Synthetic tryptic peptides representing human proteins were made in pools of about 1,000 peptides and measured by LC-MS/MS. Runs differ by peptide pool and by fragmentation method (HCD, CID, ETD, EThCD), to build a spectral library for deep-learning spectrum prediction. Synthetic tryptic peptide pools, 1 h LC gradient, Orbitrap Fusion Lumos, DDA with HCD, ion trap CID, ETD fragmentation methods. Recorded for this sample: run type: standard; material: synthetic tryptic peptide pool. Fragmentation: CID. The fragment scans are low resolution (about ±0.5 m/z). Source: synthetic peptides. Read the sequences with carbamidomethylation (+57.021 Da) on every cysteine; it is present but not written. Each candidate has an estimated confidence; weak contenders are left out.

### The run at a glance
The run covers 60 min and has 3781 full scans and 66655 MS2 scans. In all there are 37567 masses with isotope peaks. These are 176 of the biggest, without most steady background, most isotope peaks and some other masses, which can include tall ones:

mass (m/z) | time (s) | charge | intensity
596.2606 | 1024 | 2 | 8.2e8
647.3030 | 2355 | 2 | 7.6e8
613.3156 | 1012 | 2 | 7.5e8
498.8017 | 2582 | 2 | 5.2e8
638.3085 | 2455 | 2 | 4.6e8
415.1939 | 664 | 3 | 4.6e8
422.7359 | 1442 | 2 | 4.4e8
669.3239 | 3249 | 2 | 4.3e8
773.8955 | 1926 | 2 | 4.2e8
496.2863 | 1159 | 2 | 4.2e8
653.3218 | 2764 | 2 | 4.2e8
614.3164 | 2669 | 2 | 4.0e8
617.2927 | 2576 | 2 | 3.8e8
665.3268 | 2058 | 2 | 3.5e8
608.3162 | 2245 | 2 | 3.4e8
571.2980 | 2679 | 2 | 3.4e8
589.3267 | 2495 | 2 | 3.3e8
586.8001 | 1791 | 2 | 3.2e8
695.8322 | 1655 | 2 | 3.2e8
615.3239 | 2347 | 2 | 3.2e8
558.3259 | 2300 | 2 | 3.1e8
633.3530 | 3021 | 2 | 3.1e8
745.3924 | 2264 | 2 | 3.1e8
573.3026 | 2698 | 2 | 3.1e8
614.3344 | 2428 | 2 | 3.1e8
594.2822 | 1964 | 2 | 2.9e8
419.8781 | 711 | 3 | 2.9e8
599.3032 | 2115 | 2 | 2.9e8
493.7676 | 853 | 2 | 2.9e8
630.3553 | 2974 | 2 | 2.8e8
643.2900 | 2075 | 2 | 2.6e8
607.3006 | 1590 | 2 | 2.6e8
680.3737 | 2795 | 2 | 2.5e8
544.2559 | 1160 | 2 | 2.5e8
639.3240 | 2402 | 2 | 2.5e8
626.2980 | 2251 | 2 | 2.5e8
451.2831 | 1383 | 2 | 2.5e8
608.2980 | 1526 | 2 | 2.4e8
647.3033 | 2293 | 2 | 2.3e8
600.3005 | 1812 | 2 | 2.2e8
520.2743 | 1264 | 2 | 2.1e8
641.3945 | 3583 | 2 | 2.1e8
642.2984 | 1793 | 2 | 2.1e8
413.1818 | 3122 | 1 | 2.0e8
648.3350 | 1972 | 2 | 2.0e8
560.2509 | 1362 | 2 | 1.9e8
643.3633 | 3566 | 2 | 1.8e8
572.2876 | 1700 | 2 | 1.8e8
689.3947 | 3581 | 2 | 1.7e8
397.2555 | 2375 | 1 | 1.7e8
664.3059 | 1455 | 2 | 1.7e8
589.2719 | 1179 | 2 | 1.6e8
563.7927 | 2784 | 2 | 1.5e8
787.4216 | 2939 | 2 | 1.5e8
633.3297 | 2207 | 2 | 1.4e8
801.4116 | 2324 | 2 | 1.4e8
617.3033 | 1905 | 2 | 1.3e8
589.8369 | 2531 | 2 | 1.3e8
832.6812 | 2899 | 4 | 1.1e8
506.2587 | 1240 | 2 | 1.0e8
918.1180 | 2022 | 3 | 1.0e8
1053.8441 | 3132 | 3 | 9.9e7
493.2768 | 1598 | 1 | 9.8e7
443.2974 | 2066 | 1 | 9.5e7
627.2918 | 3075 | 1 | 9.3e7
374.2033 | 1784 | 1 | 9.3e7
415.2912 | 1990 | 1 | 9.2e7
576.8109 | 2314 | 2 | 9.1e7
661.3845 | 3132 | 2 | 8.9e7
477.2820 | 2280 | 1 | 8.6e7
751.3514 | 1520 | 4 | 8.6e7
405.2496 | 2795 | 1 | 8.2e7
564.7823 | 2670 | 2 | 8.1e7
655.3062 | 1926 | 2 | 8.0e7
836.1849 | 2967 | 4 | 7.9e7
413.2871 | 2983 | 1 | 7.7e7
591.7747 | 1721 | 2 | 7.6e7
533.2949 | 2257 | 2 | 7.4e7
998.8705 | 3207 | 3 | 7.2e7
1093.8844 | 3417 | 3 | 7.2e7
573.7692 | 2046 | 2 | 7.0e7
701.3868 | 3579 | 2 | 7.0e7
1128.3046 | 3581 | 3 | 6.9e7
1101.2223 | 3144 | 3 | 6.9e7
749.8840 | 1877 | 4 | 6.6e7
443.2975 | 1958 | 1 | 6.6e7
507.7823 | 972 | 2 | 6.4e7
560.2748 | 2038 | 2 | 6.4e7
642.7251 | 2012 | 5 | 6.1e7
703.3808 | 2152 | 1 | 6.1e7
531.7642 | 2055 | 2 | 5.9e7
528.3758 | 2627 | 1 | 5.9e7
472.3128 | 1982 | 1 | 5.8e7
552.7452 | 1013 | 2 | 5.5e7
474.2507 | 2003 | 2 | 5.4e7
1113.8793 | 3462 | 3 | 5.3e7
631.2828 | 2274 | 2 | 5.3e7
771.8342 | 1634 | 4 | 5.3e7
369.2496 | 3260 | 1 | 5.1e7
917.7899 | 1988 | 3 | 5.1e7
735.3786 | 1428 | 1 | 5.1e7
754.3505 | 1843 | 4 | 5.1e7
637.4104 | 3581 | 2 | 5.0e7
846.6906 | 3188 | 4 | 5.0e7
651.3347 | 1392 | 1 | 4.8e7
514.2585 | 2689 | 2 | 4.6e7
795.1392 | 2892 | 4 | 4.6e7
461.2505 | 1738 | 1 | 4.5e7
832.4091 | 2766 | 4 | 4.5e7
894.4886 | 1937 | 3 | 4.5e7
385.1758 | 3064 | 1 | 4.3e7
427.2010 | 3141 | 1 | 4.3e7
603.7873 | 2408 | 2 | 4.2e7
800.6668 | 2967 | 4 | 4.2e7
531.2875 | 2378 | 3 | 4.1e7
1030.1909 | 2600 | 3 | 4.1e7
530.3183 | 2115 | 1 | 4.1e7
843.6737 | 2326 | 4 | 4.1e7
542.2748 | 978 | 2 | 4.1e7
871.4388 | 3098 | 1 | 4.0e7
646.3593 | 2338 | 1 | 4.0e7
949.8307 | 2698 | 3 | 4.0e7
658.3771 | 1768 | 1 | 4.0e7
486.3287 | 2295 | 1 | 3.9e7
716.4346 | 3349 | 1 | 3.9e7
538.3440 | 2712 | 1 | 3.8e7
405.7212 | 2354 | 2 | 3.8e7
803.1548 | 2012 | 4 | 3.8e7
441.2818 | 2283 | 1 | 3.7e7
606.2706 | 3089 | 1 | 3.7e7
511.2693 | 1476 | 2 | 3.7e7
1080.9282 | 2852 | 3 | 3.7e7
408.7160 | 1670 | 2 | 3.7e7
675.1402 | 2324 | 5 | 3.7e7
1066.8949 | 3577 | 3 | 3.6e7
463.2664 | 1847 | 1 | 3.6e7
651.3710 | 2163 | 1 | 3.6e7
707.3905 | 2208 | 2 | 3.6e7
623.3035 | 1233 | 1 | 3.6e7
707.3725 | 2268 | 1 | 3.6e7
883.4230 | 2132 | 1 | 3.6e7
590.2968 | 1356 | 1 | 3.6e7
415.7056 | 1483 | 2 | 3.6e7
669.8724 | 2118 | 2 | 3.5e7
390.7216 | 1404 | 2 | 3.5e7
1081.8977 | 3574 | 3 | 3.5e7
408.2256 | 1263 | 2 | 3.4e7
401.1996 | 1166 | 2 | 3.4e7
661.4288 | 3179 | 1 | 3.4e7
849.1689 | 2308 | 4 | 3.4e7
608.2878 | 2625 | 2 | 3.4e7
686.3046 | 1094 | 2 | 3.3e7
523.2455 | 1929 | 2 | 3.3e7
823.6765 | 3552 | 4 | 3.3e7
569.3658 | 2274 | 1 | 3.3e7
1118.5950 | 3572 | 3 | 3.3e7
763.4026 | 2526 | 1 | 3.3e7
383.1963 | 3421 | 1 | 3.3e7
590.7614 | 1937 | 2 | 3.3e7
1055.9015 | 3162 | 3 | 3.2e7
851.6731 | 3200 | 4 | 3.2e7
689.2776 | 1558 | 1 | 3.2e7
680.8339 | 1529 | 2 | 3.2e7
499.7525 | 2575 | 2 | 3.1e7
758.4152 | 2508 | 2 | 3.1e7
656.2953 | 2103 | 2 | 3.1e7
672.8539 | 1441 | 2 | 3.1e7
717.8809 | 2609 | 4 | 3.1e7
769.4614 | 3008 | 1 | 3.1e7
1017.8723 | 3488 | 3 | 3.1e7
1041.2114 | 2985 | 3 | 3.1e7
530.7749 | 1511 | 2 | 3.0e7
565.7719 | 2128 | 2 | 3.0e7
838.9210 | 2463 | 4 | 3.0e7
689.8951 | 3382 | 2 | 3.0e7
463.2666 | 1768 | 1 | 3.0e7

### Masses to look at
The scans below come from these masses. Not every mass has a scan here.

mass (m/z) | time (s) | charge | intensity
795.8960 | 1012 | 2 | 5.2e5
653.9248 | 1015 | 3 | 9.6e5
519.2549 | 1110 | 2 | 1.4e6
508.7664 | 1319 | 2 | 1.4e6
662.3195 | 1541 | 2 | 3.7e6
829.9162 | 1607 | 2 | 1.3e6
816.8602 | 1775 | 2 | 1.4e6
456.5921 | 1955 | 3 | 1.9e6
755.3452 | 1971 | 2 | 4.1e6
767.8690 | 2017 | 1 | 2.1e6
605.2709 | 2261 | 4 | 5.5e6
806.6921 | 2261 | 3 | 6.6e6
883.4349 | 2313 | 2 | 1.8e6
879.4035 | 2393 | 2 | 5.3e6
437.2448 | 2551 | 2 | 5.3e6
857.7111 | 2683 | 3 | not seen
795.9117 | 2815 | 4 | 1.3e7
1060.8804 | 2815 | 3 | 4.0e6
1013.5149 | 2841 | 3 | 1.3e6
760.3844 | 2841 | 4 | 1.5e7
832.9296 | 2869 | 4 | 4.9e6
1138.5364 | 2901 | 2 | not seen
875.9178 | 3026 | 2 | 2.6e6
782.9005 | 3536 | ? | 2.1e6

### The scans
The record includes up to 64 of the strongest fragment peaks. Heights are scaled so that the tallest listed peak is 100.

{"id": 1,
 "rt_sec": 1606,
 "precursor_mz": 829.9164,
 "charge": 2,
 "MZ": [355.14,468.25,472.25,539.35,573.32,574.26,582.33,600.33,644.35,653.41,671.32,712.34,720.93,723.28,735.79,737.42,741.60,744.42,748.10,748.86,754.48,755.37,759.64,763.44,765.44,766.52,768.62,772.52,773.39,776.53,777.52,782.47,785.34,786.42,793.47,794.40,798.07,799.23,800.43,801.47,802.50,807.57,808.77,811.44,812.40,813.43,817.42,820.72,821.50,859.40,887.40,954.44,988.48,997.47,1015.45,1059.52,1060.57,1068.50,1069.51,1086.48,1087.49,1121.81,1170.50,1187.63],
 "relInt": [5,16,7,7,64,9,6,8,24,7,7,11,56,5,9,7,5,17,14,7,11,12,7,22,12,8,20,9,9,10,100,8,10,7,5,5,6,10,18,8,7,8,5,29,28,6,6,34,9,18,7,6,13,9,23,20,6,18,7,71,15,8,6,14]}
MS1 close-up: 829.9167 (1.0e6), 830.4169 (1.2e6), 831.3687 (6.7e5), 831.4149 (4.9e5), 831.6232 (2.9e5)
Interpreted peaks:
- y(5), 573.32
- y(6), 644.35
- y(7), 772.52
- y(8), 859.40
- y(9), 988.48
- y(10), 1059.52
- y(11), 1187.63
- b(5), 472.25
- b(6), 600.33
- b(7), 671.32
- b(8), 800.43
- b(9), 887.40
- b(10), 1015.45
- b(11), 1086.48
- b(14)++, 720.93
- b(15)++, 777.52
- y(7)-H2O, 754.48
- y(7)-NH3, 755.37
- y(11)-NH3, 1170.50
- b(6)-H2O, 582.33
- b(7)-H2O, 653.41
- b(10)-H2O, 997.47
- b(11)-H2O, 1068.50
- precursor-H2O++, 820.72
- y(5) 13C, 574.26
- b(8) 13C, 801.47
- y(10) 13C, 1060.57
- b(11) 13C, 1087.49
Leading candidate: TGEALQAESQAPKELS [firm]

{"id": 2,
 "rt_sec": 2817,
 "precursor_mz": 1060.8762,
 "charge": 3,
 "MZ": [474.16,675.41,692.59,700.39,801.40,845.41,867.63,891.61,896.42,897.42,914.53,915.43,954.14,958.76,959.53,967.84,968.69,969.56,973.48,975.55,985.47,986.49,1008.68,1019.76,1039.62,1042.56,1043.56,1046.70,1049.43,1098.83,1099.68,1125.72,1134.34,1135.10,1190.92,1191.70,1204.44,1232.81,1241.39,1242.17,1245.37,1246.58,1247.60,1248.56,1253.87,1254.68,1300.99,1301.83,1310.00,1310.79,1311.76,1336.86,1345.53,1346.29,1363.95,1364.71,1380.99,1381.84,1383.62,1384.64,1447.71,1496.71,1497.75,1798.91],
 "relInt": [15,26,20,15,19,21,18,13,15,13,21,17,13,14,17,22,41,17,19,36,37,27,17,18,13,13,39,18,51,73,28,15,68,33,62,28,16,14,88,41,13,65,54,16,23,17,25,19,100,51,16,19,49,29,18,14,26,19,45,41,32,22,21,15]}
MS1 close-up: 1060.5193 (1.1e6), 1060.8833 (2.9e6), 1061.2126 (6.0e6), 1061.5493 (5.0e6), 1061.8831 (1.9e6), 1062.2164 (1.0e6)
Interpreted peaks:
- y(4), 474.16
- y(6), 675.41
- y(8), 845.41
- y(9), 973.48
- y(11), 1246.58
- y(12), 1383.62
- y(12)++, 692.59
- y(13), 1496.71
- y(18)++, 1019.76
- y(20)++, 1098.83
- y(21)++, 1134.34
- y(22)++, 1190.92
- y(23)++, 1241.39
- y(24)++, 1310.00
- y(25)++, 1345.53
- y(26)++, 1380.99
- b(7), 700.39
- b(8), 801.40
- b(9), 914.53
- b(10), 985.47
- b(11), 1042.56
- b(23)++, 1204.44
- b(24)++, 1253.87
- b(28)++, 1447.71
- b(9)-H2O, 896.42
- y(27)+++ or y(17)++, 975.55
- b(10) 13C, 986.49
- y(11) 13C, 1247.60
- y(12) 13C, 1384.64
- y(13) 13C, 1497.75
Leading candidate: ASVYAAHTLAGTSVQNILHWSQAVNSGELR [firm]

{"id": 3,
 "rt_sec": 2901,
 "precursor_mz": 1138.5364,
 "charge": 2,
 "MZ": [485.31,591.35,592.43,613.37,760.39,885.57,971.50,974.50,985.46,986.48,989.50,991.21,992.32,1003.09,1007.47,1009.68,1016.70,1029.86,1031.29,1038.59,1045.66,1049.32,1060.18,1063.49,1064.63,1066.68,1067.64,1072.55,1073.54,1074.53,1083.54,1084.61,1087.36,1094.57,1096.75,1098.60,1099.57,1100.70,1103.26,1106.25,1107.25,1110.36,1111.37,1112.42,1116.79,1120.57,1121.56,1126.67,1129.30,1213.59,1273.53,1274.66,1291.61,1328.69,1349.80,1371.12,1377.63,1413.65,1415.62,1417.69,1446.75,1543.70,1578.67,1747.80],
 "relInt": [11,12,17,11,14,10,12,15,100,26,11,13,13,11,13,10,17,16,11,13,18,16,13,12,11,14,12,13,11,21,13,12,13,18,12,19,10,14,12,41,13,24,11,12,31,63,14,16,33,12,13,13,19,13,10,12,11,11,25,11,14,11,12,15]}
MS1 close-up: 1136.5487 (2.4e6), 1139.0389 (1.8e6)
Interpreted peaks:
- y(3), 485.31
- y(4), 613.37
- y(5), 760.39
- y(7), 985.46
- y(8), 1098.60
- y(9), 1213.59
- y(10), 1328.69
- y(11), 1415.62
- y(12), 1543.70
- y(14), 1747.80
- y(16)++, 974.50
- y(18)++, 1074.53
- b(10), 1063.49
- b(12), 1291.61
- b(12)-H2O, 1273.53
- precursor-H2O++, 1129.30
- y(7) 13C, 986.48
- y(8) 13C, 1099.57
Leading candidate: QAESLGFQSDDLPQFQYFR [firm]

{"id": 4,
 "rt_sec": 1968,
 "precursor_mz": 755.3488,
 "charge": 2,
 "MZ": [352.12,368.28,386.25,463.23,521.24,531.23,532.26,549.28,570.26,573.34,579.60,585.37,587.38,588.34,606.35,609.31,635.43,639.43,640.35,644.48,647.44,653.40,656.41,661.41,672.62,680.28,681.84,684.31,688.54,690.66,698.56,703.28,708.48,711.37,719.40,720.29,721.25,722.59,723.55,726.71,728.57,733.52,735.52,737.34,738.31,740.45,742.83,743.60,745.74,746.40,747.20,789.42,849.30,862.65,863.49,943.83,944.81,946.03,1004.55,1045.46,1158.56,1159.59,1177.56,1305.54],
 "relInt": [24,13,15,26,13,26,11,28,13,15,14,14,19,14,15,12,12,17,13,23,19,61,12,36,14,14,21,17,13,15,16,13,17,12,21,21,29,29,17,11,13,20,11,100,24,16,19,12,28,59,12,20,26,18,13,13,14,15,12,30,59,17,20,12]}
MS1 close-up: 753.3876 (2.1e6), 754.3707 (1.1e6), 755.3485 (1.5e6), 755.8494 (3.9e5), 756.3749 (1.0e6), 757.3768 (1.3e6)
Interpreted peaks:
- y(3), 352.12
- y(6), 661.41
- y(7), 789.42
- y(9), 1004.55
- y(11)++, 647.44
- b(6), 721.25
- b(7), 849.30
- b(9), 1045.46
- b(10), 1158.56
- b(11), 1305.54
- b(11)++, 653.40
- precursor-H2O++, 746.40
- b(10) 13C, 1159.59
Leading candidate: SEECSQKPVLFGE [firm]

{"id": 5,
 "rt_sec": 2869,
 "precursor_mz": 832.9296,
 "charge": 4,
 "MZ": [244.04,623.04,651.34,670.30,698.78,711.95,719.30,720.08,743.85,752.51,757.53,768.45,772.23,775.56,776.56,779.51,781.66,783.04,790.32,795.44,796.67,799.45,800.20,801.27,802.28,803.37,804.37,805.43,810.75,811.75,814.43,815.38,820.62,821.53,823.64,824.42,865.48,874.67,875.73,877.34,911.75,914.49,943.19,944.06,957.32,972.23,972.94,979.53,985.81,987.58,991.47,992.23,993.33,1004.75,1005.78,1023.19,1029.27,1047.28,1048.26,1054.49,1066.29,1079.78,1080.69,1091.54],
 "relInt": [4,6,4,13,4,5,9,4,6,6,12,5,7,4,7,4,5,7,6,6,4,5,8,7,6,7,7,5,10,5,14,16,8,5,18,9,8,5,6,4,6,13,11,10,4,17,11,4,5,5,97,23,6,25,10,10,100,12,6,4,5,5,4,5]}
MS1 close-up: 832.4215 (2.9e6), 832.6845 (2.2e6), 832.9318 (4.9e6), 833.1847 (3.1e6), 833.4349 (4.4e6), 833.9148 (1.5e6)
Interpreted peaks:
- y(9), 987.58
- y(18)++, 1047.28
- y(21)+++, 810.75
- y(23)+++, 914.49
- y(24)+++, 943.19
- y(25)+++, 972.23
- y(26)+++, 991.47
- y(27)+++, 1029.27
- b(2), 244.04
- y(6)-H2O, 670.30
- y(14)-H2O++ or b(21)+++, 800.20
Leading candidate: DQLGSSFYSHLPELHIFQIKGEIGNQLEK selected as M+1 [good]

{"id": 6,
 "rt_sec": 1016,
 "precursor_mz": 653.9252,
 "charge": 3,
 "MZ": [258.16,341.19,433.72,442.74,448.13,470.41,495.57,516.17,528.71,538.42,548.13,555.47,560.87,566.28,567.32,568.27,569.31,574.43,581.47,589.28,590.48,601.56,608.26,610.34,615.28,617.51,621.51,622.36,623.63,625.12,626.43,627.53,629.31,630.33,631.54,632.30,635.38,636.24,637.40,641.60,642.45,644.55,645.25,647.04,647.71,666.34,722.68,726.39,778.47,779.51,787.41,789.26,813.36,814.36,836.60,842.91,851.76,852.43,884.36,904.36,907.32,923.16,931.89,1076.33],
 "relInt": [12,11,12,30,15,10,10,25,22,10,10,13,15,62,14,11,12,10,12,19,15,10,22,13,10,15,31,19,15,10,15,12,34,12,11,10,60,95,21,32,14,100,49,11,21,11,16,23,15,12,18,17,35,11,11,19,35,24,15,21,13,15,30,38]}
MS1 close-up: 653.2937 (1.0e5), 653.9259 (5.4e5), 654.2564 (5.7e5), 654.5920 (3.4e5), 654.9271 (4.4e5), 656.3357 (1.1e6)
Interpreted peaks:
- y(3), 341.19
- y(5), 566.28
- y(6), 726.39
- y(7), 813.36
- y(8), 884.36
- y(8)++, 442.74
- y(10)++, 528.71
- y(12)++, 666.34
- y(14)++, 787.41
- y(15)++, 851.76
- y(16)++, 931.89
- b(2), 258.16
- b(4), 516.17
- b(5), 629.31
- b(6), 789.26
- b(7), 904.36
- b(9), 1076.33
- b(10)++, 574.43
- b(16)++, 907.32
- y(5) 13C, 567.32
- b(5) 13C, 630.33
- y(7) 13C, 814.36
Leading candidate: PCEELCDGDASCPQGHK [firm]

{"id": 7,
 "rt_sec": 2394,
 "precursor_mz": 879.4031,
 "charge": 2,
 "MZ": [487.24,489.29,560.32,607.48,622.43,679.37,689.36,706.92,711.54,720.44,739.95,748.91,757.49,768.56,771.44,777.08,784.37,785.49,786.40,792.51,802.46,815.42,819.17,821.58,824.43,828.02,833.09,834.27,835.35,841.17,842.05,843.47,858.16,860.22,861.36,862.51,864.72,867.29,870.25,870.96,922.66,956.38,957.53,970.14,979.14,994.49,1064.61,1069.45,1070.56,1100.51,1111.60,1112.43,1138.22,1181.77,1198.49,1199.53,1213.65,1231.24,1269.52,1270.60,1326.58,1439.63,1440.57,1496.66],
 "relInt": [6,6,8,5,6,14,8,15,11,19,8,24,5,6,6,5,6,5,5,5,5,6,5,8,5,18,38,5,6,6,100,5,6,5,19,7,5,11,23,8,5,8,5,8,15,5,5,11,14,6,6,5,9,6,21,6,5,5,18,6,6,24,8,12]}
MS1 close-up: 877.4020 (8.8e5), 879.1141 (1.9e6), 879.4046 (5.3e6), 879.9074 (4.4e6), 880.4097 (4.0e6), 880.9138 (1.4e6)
Interpreted peaks:
- y(5), 489.29
- y(6), 560.32
- y(7), 689.36
- y(8), 802.46
- y(14)++, 706.92
- y(15)++, 771.44
- b(10), 1069.45
- b(11), 1198.49
- b(12), 1269.52
- b(13), 1326.58
- b(14), 1439.63
- b(14)++, 720.44
- b(15), 1496.66
- b(15)++, 748.91
- b(16)++, 842.05
- b(8)-NH3, 824.43
- b(16)-H2O++, 833.09
- precursor-H2O++, 870.25
- b(11) 13C, 1199.53
- b(12) 13C, 1270.60
- b(14) 13C, 1440.57
Leading candidate: DTEGPRQGDLEAGLGWG [good]

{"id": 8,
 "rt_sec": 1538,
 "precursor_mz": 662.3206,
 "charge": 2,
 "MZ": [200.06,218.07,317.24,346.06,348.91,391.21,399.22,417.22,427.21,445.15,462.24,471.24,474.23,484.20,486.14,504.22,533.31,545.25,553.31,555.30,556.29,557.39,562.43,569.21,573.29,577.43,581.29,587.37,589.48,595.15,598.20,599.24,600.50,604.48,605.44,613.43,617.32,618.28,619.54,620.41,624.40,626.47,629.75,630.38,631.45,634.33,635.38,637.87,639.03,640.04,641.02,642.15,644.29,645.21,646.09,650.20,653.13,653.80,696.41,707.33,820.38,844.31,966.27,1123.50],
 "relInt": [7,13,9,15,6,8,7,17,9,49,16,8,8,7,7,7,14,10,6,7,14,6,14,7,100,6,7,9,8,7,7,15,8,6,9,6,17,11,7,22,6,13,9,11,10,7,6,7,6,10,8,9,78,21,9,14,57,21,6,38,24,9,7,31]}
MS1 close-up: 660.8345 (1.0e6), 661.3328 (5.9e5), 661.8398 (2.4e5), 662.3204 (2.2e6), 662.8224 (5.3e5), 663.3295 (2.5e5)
Interpreted peaks:
- y(3), 391.21
- y(4), 462.24
- y(5), 533.31
- y(6), 620.41
- y(7), 707.33
- y(8), 820.38
- y(11), 1123.50
- y(11)++, 562.43
- b(5), 504.22
- b(6), 617.32
- y(11)-H2O++, 553.31
- b(5)-H2O, 486.14
- b(6)-H2O, 599.24
- b(9)-H2O, 844.31
- precursor-H2O++, 653.13
Leading candidate: TVSSEISSAAESR [firm]

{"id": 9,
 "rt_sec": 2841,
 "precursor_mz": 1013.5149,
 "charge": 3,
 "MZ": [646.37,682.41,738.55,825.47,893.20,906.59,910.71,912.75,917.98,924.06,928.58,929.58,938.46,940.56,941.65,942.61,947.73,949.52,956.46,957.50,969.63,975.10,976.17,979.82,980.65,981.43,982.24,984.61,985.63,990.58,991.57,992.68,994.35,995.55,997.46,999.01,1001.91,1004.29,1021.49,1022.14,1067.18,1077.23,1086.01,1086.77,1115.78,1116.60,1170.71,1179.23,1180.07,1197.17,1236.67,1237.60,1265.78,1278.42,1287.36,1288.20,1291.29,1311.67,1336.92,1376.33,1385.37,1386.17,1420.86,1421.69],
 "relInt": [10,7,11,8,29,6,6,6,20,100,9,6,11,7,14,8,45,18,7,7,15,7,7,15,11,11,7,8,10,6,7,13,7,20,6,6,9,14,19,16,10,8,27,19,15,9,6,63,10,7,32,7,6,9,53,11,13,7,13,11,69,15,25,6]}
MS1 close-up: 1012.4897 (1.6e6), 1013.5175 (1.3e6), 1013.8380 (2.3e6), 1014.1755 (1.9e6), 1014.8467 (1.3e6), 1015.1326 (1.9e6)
Interpreted peaks:
- y(6), 646.37
- y(12)++, 738.55
- y(15)++, 893.20
- y(16)++, 949.52
- y(18)++, 1021.49
- y(19)++, 1086.01
- y(20)++, 1179.23
- y(21)++, 1236.67
- y(22)++, 1287.36
- y(23)++, 1336.92
- y(24)++, 1385.37
- y(24)+++, 924.06
- y(25)++, 1420.86
- y(25)+++, 947.73
- b(7), 682.41
- b(9), 997.46
- b(18)++, 981.43
- b(21)++, 1197.17
- y(11)-NH3, 1311.67
- y(16)-H2O++, 940.56
- y(24)-H2O++, 1376.33
Leading candidate: TPAPVTDWEGSLPLVFNHCRDASLISR [firm]

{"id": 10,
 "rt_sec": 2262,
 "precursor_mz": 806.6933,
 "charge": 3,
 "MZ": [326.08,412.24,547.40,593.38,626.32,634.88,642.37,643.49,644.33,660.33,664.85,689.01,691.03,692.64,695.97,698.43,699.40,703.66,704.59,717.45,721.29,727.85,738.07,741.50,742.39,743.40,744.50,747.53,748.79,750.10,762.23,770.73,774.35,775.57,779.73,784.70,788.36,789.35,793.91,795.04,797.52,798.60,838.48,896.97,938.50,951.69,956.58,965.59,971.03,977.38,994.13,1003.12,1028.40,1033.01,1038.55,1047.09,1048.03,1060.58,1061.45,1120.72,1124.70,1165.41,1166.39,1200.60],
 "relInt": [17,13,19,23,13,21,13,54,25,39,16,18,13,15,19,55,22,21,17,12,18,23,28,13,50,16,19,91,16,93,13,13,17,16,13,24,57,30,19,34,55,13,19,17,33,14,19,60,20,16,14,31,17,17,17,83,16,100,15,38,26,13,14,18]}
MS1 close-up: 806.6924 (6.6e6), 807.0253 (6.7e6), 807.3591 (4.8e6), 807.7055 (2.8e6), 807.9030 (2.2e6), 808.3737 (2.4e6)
Interpreted peaks:
- y(2), 326.08
- y(4), 626.32
- y(7), 1028.40
- y(8), 1165.41
- y(9)++, 664.85
- y(10)++, 721.29
- y(12)++, 838.48
- y(14)++, 938.50
- y(15)++, 1003.12
- y(16)++, 1060.58
- y(17)++, 1124.70
- y(17)+++, 750.10
- b(9), 977.38
- b(12)++, 695.97
- b(15)++, 896.97
- b(16)++, 965.59
- b(17)++, 1047.09
- b(17)+++, 698.43
- b(18)++, 1120.72
- b(18)+++, 747.53
- b(16)-H2O++, 956.58
Leading candidate: GLKDESLAYIYHCQNHYFC [firm]

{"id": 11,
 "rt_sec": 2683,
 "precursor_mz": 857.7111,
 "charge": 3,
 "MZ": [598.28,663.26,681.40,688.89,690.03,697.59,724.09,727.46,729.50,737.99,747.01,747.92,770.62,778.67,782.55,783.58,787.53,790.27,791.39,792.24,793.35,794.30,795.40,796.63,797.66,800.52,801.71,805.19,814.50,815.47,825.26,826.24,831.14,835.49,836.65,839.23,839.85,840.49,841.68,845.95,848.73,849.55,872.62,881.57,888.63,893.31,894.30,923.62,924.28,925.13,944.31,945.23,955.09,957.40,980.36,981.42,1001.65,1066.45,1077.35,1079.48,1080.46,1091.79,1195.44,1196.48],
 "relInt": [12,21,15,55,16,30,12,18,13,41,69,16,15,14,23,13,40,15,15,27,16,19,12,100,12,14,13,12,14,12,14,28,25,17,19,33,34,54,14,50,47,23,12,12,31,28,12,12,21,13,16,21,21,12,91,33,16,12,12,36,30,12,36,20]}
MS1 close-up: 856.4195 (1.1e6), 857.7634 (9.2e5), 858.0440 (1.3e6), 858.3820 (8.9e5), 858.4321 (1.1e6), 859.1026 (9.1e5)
Interpreted peaks:
- y(5), 663.26
- y(6), 792.24
- y(7), 893.31
- y(8), 980.36
- y(9), 1079.48
- y(12)++, 688.89
- y(17)++, 1001.65
- b(10), 1195.44
- b(10)++, 598.28
- b(13)++, 747.01
- b(14)++, 796.63
- b(15)++, 839.85
- b(17)++, 955.09
- b(14)-H2O++, 787.53
- y(6) 13C, 793.35
- y(7) 13C, 894.30
- y(8) 13C, 981.42
- b(10) 13C, 1196.48
Leading candidate: PHSTFFDTFDPSLVSTEDEEDR [good]

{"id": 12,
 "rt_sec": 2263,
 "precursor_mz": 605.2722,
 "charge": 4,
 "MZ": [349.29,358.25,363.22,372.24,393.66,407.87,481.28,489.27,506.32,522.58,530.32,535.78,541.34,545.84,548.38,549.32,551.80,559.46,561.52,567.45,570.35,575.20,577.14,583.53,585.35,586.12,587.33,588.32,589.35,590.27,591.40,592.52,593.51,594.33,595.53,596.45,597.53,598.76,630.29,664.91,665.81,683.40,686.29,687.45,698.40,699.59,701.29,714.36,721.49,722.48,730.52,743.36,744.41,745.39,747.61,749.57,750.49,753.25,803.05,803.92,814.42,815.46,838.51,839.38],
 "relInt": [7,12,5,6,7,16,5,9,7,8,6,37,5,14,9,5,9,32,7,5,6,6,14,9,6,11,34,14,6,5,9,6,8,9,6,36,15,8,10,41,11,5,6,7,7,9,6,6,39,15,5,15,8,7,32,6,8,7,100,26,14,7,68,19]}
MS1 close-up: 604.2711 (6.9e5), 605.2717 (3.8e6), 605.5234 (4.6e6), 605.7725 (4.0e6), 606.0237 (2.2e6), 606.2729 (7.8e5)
The same neutral mass as scan 10, at another charge and at about the same time. The peaks in common include scan 10's b(18)+++, y(9)++, y(10)++ and y(12)++.
Interpreted peaks:
- y(9)++, 664.91
- y(10)++, 721.49
- y(11)++, 803.05
- y(11)+++, 535.78
- y(12)++, 838.51
- y(12)+++, 559.46
- b(6), 630.29
- b(7), 743.36
- b(8), 814.42
- b(8)++, 407.87
- b(10)++, 545.84
- b(18)+++, 747.61
- y(3) or b(9)++, 489.27
- b(7) 13C, 744.41
- b(8) 13C, 815.46
Leading candidate: GLKDESLAYIYHCQNHYFC [firm]

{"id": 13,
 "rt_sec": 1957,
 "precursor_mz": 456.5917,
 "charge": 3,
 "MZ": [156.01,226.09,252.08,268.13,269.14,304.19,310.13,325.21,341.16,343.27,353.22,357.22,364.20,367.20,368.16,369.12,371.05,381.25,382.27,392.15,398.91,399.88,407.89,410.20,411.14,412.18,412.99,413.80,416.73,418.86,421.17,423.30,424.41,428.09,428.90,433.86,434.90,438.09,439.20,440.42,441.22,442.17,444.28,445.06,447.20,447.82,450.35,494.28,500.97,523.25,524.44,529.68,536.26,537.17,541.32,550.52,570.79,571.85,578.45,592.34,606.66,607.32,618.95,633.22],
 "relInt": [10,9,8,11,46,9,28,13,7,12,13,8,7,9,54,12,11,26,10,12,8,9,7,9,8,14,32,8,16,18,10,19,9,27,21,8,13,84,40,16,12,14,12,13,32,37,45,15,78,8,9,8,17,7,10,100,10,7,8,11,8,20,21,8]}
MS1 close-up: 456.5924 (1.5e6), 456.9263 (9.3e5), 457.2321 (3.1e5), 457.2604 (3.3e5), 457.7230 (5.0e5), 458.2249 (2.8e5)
Interpreted peaks:
- y(1), 156.01
- y(3), 310.13
- y(4), 423.30
- y(5), 494.28
- y(6), 607.32
- y(6)++, 304.19
- y(8)++, 416.73
- y(10)++, 500.97
- y(11)++, 550.52
- y(12)++, 618.95
- y(12)+++, 412.99
- b(2), 269.14
- b(3), 368.16
- b(5), 536.26
- b(6), 633.22
- b(7)++, 381.25
- b(8)++, 438.09
- b(11)++, 578.45
- b(4)-H2O, 447.20
- b(3) 13C, 369.12
- b(5) 13C, 537.17
Leading candidate: MHVPAPKLALPGH [firm]

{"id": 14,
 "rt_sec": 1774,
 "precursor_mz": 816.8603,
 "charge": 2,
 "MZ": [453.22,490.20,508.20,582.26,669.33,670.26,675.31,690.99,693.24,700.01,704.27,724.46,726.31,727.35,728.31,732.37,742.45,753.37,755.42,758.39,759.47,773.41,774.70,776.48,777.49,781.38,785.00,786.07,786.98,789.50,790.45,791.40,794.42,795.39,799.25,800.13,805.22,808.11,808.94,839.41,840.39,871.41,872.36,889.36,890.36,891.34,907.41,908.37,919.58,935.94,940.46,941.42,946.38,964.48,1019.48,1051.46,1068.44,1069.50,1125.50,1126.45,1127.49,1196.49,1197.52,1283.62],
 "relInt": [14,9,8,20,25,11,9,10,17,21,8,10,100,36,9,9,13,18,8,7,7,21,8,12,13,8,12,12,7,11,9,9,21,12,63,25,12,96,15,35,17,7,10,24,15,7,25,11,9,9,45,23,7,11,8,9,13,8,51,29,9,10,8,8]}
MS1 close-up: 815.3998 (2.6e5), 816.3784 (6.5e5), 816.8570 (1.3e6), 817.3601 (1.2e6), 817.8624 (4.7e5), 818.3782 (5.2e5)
Interpreted peaks:
- y(3), 453.22
- y(4), 582.26
- y(5), 669.33
- y(6), 726.31
- y(7), 839.41
- y(8), 940.46
- y(9), 1068.44
- y(10), 1125.50
- y(11), 1196.49
- y(12), 1283.62
- y(13)++, 700.01
- y(14)++, 773.41
- b(5), 508.20
- b(7), 693.24
- b(8), 794.42
- b(9), 907.41
- b(10), 964.48
- b(11), 1051.46
- b(5)-H2O, 490.20
- b(7)-H2O, 675.31
- b(9)-H2O, 889.36
- b(10)-H2O, 946.38
- precursor-H2O++, 808.11
- y(5) 13C, 670.26
- y(6) 13C, 727.35
- b(8) 13C, 795.39
- y(7) 13C, 840.39
- b(9) 13C, 908.37
- y(8) 13C, 941.42
- y(9) 13C, 1069.50
- y(10) 13C, 1126.45
- y(11) 13C, 1197.52
Leading candidate: SFDSAGQTLGSEYDR [firm]

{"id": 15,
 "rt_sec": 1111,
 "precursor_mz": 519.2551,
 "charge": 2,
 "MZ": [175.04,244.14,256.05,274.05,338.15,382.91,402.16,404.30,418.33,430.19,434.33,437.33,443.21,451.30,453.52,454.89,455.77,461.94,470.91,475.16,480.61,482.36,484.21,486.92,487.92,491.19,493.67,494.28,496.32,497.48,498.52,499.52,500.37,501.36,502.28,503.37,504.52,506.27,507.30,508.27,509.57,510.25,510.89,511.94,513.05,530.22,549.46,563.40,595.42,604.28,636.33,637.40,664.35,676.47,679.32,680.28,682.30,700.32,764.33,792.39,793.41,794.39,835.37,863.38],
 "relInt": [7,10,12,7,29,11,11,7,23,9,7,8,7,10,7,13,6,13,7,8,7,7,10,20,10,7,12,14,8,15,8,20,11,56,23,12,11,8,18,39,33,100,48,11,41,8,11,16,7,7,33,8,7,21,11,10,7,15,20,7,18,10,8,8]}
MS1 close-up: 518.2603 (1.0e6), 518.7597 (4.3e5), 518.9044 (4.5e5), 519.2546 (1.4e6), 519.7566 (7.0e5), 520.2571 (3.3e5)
Interpreted peaks:
- y(2), 338.15
- y(3), 451.30
- y(4), 508.27
- y(5), 636.33
- y(6), 764.33
- y(6)++, 382.91
- y(7)++, 418.33
- y(8)++, 461.94
- b(3), 274.05
- b(4), 402.16
- b(5), 530.22
- b(7), 700.32
- b(8), 863.38
- y(4)-NH3, 491.19
- b(3)-H2O, 256.05
- b(7)-H2O, 682.30
- precursor-H2O++, 510.25
- y(5) 13C, 637.40
Leading candidate: DSAQQGLYR [firm]

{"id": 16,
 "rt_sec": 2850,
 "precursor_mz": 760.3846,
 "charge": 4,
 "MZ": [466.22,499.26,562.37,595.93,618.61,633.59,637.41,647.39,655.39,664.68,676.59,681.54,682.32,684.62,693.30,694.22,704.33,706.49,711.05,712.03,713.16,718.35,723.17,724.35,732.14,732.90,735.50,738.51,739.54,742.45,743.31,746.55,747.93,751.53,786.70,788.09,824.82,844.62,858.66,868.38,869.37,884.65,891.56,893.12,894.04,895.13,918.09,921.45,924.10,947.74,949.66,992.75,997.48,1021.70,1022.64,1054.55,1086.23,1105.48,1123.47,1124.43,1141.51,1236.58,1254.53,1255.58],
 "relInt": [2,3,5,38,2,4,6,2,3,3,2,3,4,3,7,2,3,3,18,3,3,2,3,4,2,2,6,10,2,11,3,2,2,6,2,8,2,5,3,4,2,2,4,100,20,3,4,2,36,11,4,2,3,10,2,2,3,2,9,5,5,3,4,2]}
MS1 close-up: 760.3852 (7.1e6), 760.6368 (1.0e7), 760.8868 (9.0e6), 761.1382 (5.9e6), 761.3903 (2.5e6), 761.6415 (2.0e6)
The same neutral mass as scan 9, in a different charge state and at about the same time. Recurring here: scan 9's b(7), b(9), y(12)++, y(15)++, y(18)++, y(19)++, y(24)+++ and y(25)+++.
Interpreted peaks:
- y(12)++, 738.51
- y(13)++, 788.09
- y(14)++, 844.62
- y(15)++, 893.12
- y(15)+++, 595.93
- y(18)++, 1021.70
- y(19)++, 1086.23
- y(24)+++, 924.10
- y(25)+++, 947.74
- b(5), 466.22
- b(7), 682.32
- b(8), 868.38
- b(9), 997.48
- b(10), 1054.55
- b(11), 1141.51
- b(12), 1254.53
- b(11)-H2O, 1123.47
- b(8) 13C, 869.37
- b(11)-H2O 13C, 1124.43
- b(12) 13C, 1255.58
Leading candidate: TPAPVTDWEGSLPLVFNHCRDASLISR [firm]

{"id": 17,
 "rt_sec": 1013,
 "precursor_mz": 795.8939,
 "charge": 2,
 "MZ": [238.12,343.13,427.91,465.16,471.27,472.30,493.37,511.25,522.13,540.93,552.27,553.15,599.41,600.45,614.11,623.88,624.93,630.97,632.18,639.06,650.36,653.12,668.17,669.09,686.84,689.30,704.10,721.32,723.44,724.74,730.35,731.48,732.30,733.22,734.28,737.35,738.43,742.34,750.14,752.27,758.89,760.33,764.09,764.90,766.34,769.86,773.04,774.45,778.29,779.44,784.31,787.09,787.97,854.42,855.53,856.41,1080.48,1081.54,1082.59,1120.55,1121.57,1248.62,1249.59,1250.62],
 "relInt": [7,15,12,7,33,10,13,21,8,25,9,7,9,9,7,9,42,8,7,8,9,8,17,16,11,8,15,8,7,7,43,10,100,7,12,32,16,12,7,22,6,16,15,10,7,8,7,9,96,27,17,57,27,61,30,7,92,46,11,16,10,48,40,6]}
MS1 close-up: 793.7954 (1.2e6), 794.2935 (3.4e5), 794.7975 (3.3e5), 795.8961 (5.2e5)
Interpreted peaks:
- y(4), 471.27
- y(5), 599.41
- y(8), 854.42
- y(8)++, 427.91
- y(10), 1080.48
- y(10)++, 540.93
- y(12), 1248.62
- y(12)++, 624.93
- y(14)++, 704.10
- b(4), 343.13
- b(6), 511.25
- b(8), 737.35
- b(12), 1120.55
- b(3)-H2O, 238.12
- b(6)-H2O, 493.37
- precursor-H2O++, 787.09
- y(4) 13C, 472.30
- b(8) 13C, 738.43
- y(8) 13C, 855.53
- y(10) 13C, 1081.54
- b(12) 13C, 1121.57
- y(12) 13C, 1249.59
Leading candidate: PSASPAPEPSAQPQAR [good]

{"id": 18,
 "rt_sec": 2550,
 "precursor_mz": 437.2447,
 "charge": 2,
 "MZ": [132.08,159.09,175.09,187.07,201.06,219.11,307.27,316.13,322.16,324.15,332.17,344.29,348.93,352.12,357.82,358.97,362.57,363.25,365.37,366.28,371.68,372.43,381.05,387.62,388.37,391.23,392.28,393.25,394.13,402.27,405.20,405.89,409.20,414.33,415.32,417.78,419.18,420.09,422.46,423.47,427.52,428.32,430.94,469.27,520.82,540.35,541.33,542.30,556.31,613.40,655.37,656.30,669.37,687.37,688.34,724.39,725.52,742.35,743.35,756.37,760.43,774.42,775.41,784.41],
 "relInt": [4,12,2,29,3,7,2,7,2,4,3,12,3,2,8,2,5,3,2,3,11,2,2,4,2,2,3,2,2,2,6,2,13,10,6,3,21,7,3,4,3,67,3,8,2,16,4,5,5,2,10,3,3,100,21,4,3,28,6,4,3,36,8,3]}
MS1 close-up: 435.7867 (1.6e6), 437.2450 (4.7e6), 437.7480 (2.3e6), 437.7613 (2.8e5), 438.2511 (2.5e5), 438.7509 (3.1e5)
Interpreted peaks:
- y(1), 132.08
- y(2), 219.11
- y(3), 332.17
- y(4), 469.27
- y(5), 540.35
- y(6), 687.37
- y(6)++, 344.29
- y(7), 774.42
- b(2), 187.07
- b(4), 405.20
- b(5), 542.30
- b(6), 655.37
- b(7), 742.35
- b(7)++, 371.68
- y(2)-H2O, 201.06
- y(6)-H2O, 669.37
- y(7)-H2O, 756.37
- b(3)-H2O, 316.13
- b(7)-H2O, 724.39
- a(2), 159.09
- precursor-H2O++, 428.32
- y(5) 13C, 541.33
- b(6) 13C, 656.30
- y(6) 13C, 688.34
- b(7) 13C, 743.35
- y(7) 13C, 775.41
Leading candidate: VSFAHLSL [firm]

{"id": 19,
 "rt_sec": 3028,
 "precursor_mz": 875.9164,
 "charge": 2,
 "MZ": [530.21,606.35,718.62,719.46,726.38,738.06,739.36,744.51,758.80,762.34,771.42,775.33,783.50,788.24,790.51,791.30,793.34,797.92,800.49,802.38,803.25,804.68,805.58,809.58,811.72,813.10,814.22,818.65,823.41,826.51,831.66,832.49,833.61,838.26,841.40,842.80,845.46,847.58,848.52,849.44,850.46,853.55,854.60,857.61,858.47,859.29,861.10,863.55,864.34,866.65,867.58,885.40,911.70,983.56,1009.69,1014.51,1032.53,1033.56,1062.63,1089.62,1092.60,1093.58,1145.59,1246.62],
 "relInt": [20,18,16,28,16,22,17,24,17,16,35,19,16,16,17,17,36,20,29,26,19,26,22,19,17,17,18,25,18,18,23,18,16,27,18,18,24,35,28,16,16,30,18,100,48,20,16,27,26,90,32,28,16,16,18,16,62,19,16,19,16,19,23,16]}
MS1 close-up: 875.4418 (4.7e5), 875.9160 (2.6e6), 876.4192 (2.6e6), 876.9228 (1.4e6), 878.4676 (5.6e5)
Interpreted peaks:
- y(5), 530.21
- y(7), 771.42
- y(8), 885.40
- y(9), 1032.53
- y(10), 1145.59
- y(11), 1246.62
- y(13)++, 738.06
- b(5), 606.35
- b(6), 719.46
- b(9), 1093.58
- y(9)-H2O, 1014.51
- y(9) 13C, 1033.56
Leading candidate: FEIDTLFNLQHTGSE [firm]

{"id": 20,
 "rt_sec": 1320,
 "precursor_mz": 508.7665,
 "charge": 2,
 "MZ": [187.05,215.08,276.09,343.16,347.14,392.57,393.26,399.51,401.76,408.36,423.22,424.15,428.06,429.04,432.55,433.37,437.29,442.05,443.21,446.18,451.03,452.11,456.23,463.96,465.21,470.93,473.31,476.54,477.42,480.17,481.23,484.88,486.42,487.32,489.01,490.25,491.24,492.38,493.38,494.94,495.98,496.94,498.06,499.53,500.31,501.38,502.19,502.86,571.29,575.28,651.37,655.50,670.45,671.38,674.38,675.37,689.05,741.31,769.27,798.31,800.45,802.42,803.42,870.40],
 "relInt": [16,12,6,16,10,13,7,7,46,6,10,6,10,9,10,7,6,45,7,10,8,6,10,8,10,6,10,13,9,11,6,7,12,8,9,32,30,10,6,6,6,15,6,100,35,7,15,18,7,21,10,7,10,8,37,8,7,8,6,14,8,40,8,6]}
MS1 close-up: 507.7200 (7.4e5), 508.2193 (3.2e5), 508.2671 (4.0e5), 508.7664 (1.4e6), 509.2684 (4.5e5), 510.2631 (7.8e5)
Interpreted peaks:
- y(2), 276.09
- y(3), 347.14
- y(4), 446.18
- y(5), 575.28
- y(6), 674.38
- y(7), 802.42
- y(7)++, 401.76
- b(2), 215.08
- b(3), 343.16
- b(5), 571.29
- b(6), 670.45
- b(7), 741.31
- b(8), 870.40
- a(2), 187.05
- precursor-H2O++, 499.53
- y(6) 13C, 675.37
- y(7) 13C, 803.42
Leading candidate: DVQVEVAEK [firm]

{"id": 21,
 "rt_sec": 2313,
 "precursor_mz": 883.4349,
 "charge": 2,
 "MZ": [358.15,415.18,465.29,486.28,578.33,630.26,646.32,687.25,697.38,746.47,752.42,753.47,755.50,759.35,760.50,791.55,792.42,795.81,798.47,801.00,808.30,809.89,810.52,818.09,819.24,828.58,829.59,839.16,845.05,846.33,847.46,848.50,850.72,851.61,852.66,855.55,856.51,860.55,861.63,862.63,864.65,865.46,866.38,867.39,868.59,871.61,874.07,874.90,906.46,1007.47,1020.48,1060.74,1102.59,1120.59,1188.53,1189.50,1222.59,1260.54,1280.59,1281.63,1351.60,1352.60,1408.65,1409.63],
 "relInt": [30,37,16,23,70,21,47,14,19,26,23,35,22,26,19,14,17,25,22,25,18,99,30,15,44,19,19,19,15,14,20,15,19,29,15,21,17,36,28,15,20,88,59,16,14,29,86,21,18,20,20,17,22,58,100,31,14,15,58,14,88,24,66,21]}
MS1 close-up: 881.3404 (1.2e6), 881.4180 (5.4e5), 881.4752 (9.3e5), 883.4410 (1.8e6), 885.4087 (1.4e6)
Interpreted peaks:
- y(3), 358.15
- y(4), 415.18
- y(5), 486.28
- y(6), 646.32
- y(7), 759.35
- y(8), 860.55
- y(9), 1020.48
- y(11), 1188.53
- b(4), 465.29
- b(5), 578.33
- b(7), 746.47
- b(8), 906.46
- b(9), 1007.47
- b(10), 1120.59
- b(11), 1280.59
- b(12), 1351.60
- b(13), 1408.65
- b(14)++, 753.47
- b(15)++, 809.89
- b(10)-H2O, 1102.59
- precursor-H2O++, 874.07
- y(11) 13C, 1189.50
- b(11) 13C, 1281.63
- b(12) 13C, 1352.60
- b(13) 13C, 1409.63
Leading candidate: VVHELPACTLCAGPLE [firm]

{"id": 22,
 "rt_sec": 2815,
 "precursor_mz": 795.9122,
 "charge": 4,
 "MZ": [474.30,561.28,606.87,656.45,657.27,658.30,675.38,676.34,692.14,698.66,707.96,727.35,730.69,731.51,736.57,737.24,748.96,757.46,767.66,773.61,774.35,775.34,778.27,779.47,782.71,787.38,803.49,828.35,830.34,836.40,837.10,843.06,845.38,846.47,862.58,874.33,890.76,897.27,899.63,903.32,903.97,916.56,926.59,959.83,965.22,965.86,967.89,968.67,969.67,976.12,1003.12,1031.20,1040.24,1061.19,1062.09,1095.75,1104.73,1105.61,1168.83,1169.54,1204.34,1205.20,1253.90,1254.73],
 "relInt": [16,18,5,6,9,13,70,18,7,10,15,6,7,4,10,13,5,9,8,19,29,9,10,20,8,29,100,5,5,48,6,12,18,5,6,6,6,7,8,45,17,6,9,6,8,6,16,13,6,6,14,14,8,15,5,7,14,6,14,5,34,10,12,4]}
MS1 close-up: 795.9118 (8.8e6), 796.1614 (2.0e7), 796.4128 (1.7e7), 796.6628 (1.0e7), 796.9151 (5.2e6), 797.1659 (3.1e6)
The same neutral mass as scan 2, at another charge and at about the same time. Recurring here: scan 2's b(23)++, b(24)++, y(4), y(6) and y(8).
Interpreted peaks:
- y(4), 474.30
- y(5), 561.28
- y(6), 675.38
- y(7), 774.35
- y(8), 845.38
- y(13)++, 748.96
- y(15)++, 862.58
- y(16)++, 926.59
- y(17)++, 976.12
- b(17)++, 843.06
- b(18)++, 899.63
- b(19)++, 967.89
- b(21)++, 1104.73
- b(22)++, 1168.83
- b(23)++, 1204.34
- b(23)+++, 803.49
- b(24)++, 1253.90
- b(24)+++, 836.40
- b(26)+++, 903.32
- b(29)+++, 1003.12
- y(6)-H2O, 657.27
- y(6)-NH3, 658.30
- b(20)++ or y(19)-H2O++, 1061.19
- y(6) 13C, 676.34
- y(7) 13C, 775.34
- y(8) 13C, 846.47
Leading candidate: ASVYAAHTLAGTSVQNILHWSQAVNSGELR [firm]

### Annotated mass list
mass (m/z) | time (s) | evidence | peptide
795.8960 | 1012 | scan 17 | PSASPAPEPSAQPQAR
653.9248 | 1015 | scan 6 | PCEELCDGDASCPQGHK
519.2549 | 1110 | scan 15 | DSAQQGLYR
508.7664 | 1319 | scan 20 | DVQVEVAEK
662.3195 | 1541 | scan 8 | TVSSEISSAAESR
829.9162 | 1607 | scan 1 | TGEALQAESQAPKELS
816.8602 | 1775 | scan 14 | SFDSAGQTLGSEYDR
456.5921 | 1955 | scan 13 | MHVPAPKLALPGH
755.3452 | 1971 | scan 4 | SEECSQKPVLFGE
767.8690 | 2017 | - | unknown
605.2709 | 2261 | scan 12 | GLKDESLAYIYHCQNHYFC
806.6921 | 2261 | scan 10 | GLKDESLAYIYHCQNHYFC
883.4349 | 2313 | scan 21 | VVHELPACTLCAGPLE
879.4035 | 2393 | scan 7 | DTEGPRQGDLEAGLGWG
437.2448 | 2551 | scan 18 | VSFAHLSL
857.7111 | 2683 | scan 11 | PHSTFFDTFDPSLVSTEDEEDR
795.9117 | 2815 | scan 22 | ASVYAAHTLAGTSVQNILHWSQAVNSGELR
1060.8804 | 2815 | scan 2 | ASVYAAHTLAGTSVQNILHWSQAVNSGELR
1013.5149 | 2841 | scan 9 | TPAPVTDWEGSLPLVFNHCRDASLISR
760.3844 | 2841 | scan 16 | TPAPVTDWEGSLPLVFNHCRDASLISR
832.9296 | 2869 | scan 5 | DQLGSSFYSHLPELHIFQIKGEIGNQLEK selected as M+1
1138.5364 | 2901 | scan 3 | QAESLGFQSDDLPQFQYFR
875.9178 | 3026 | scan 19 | FEIDTLFNLQHTGSE
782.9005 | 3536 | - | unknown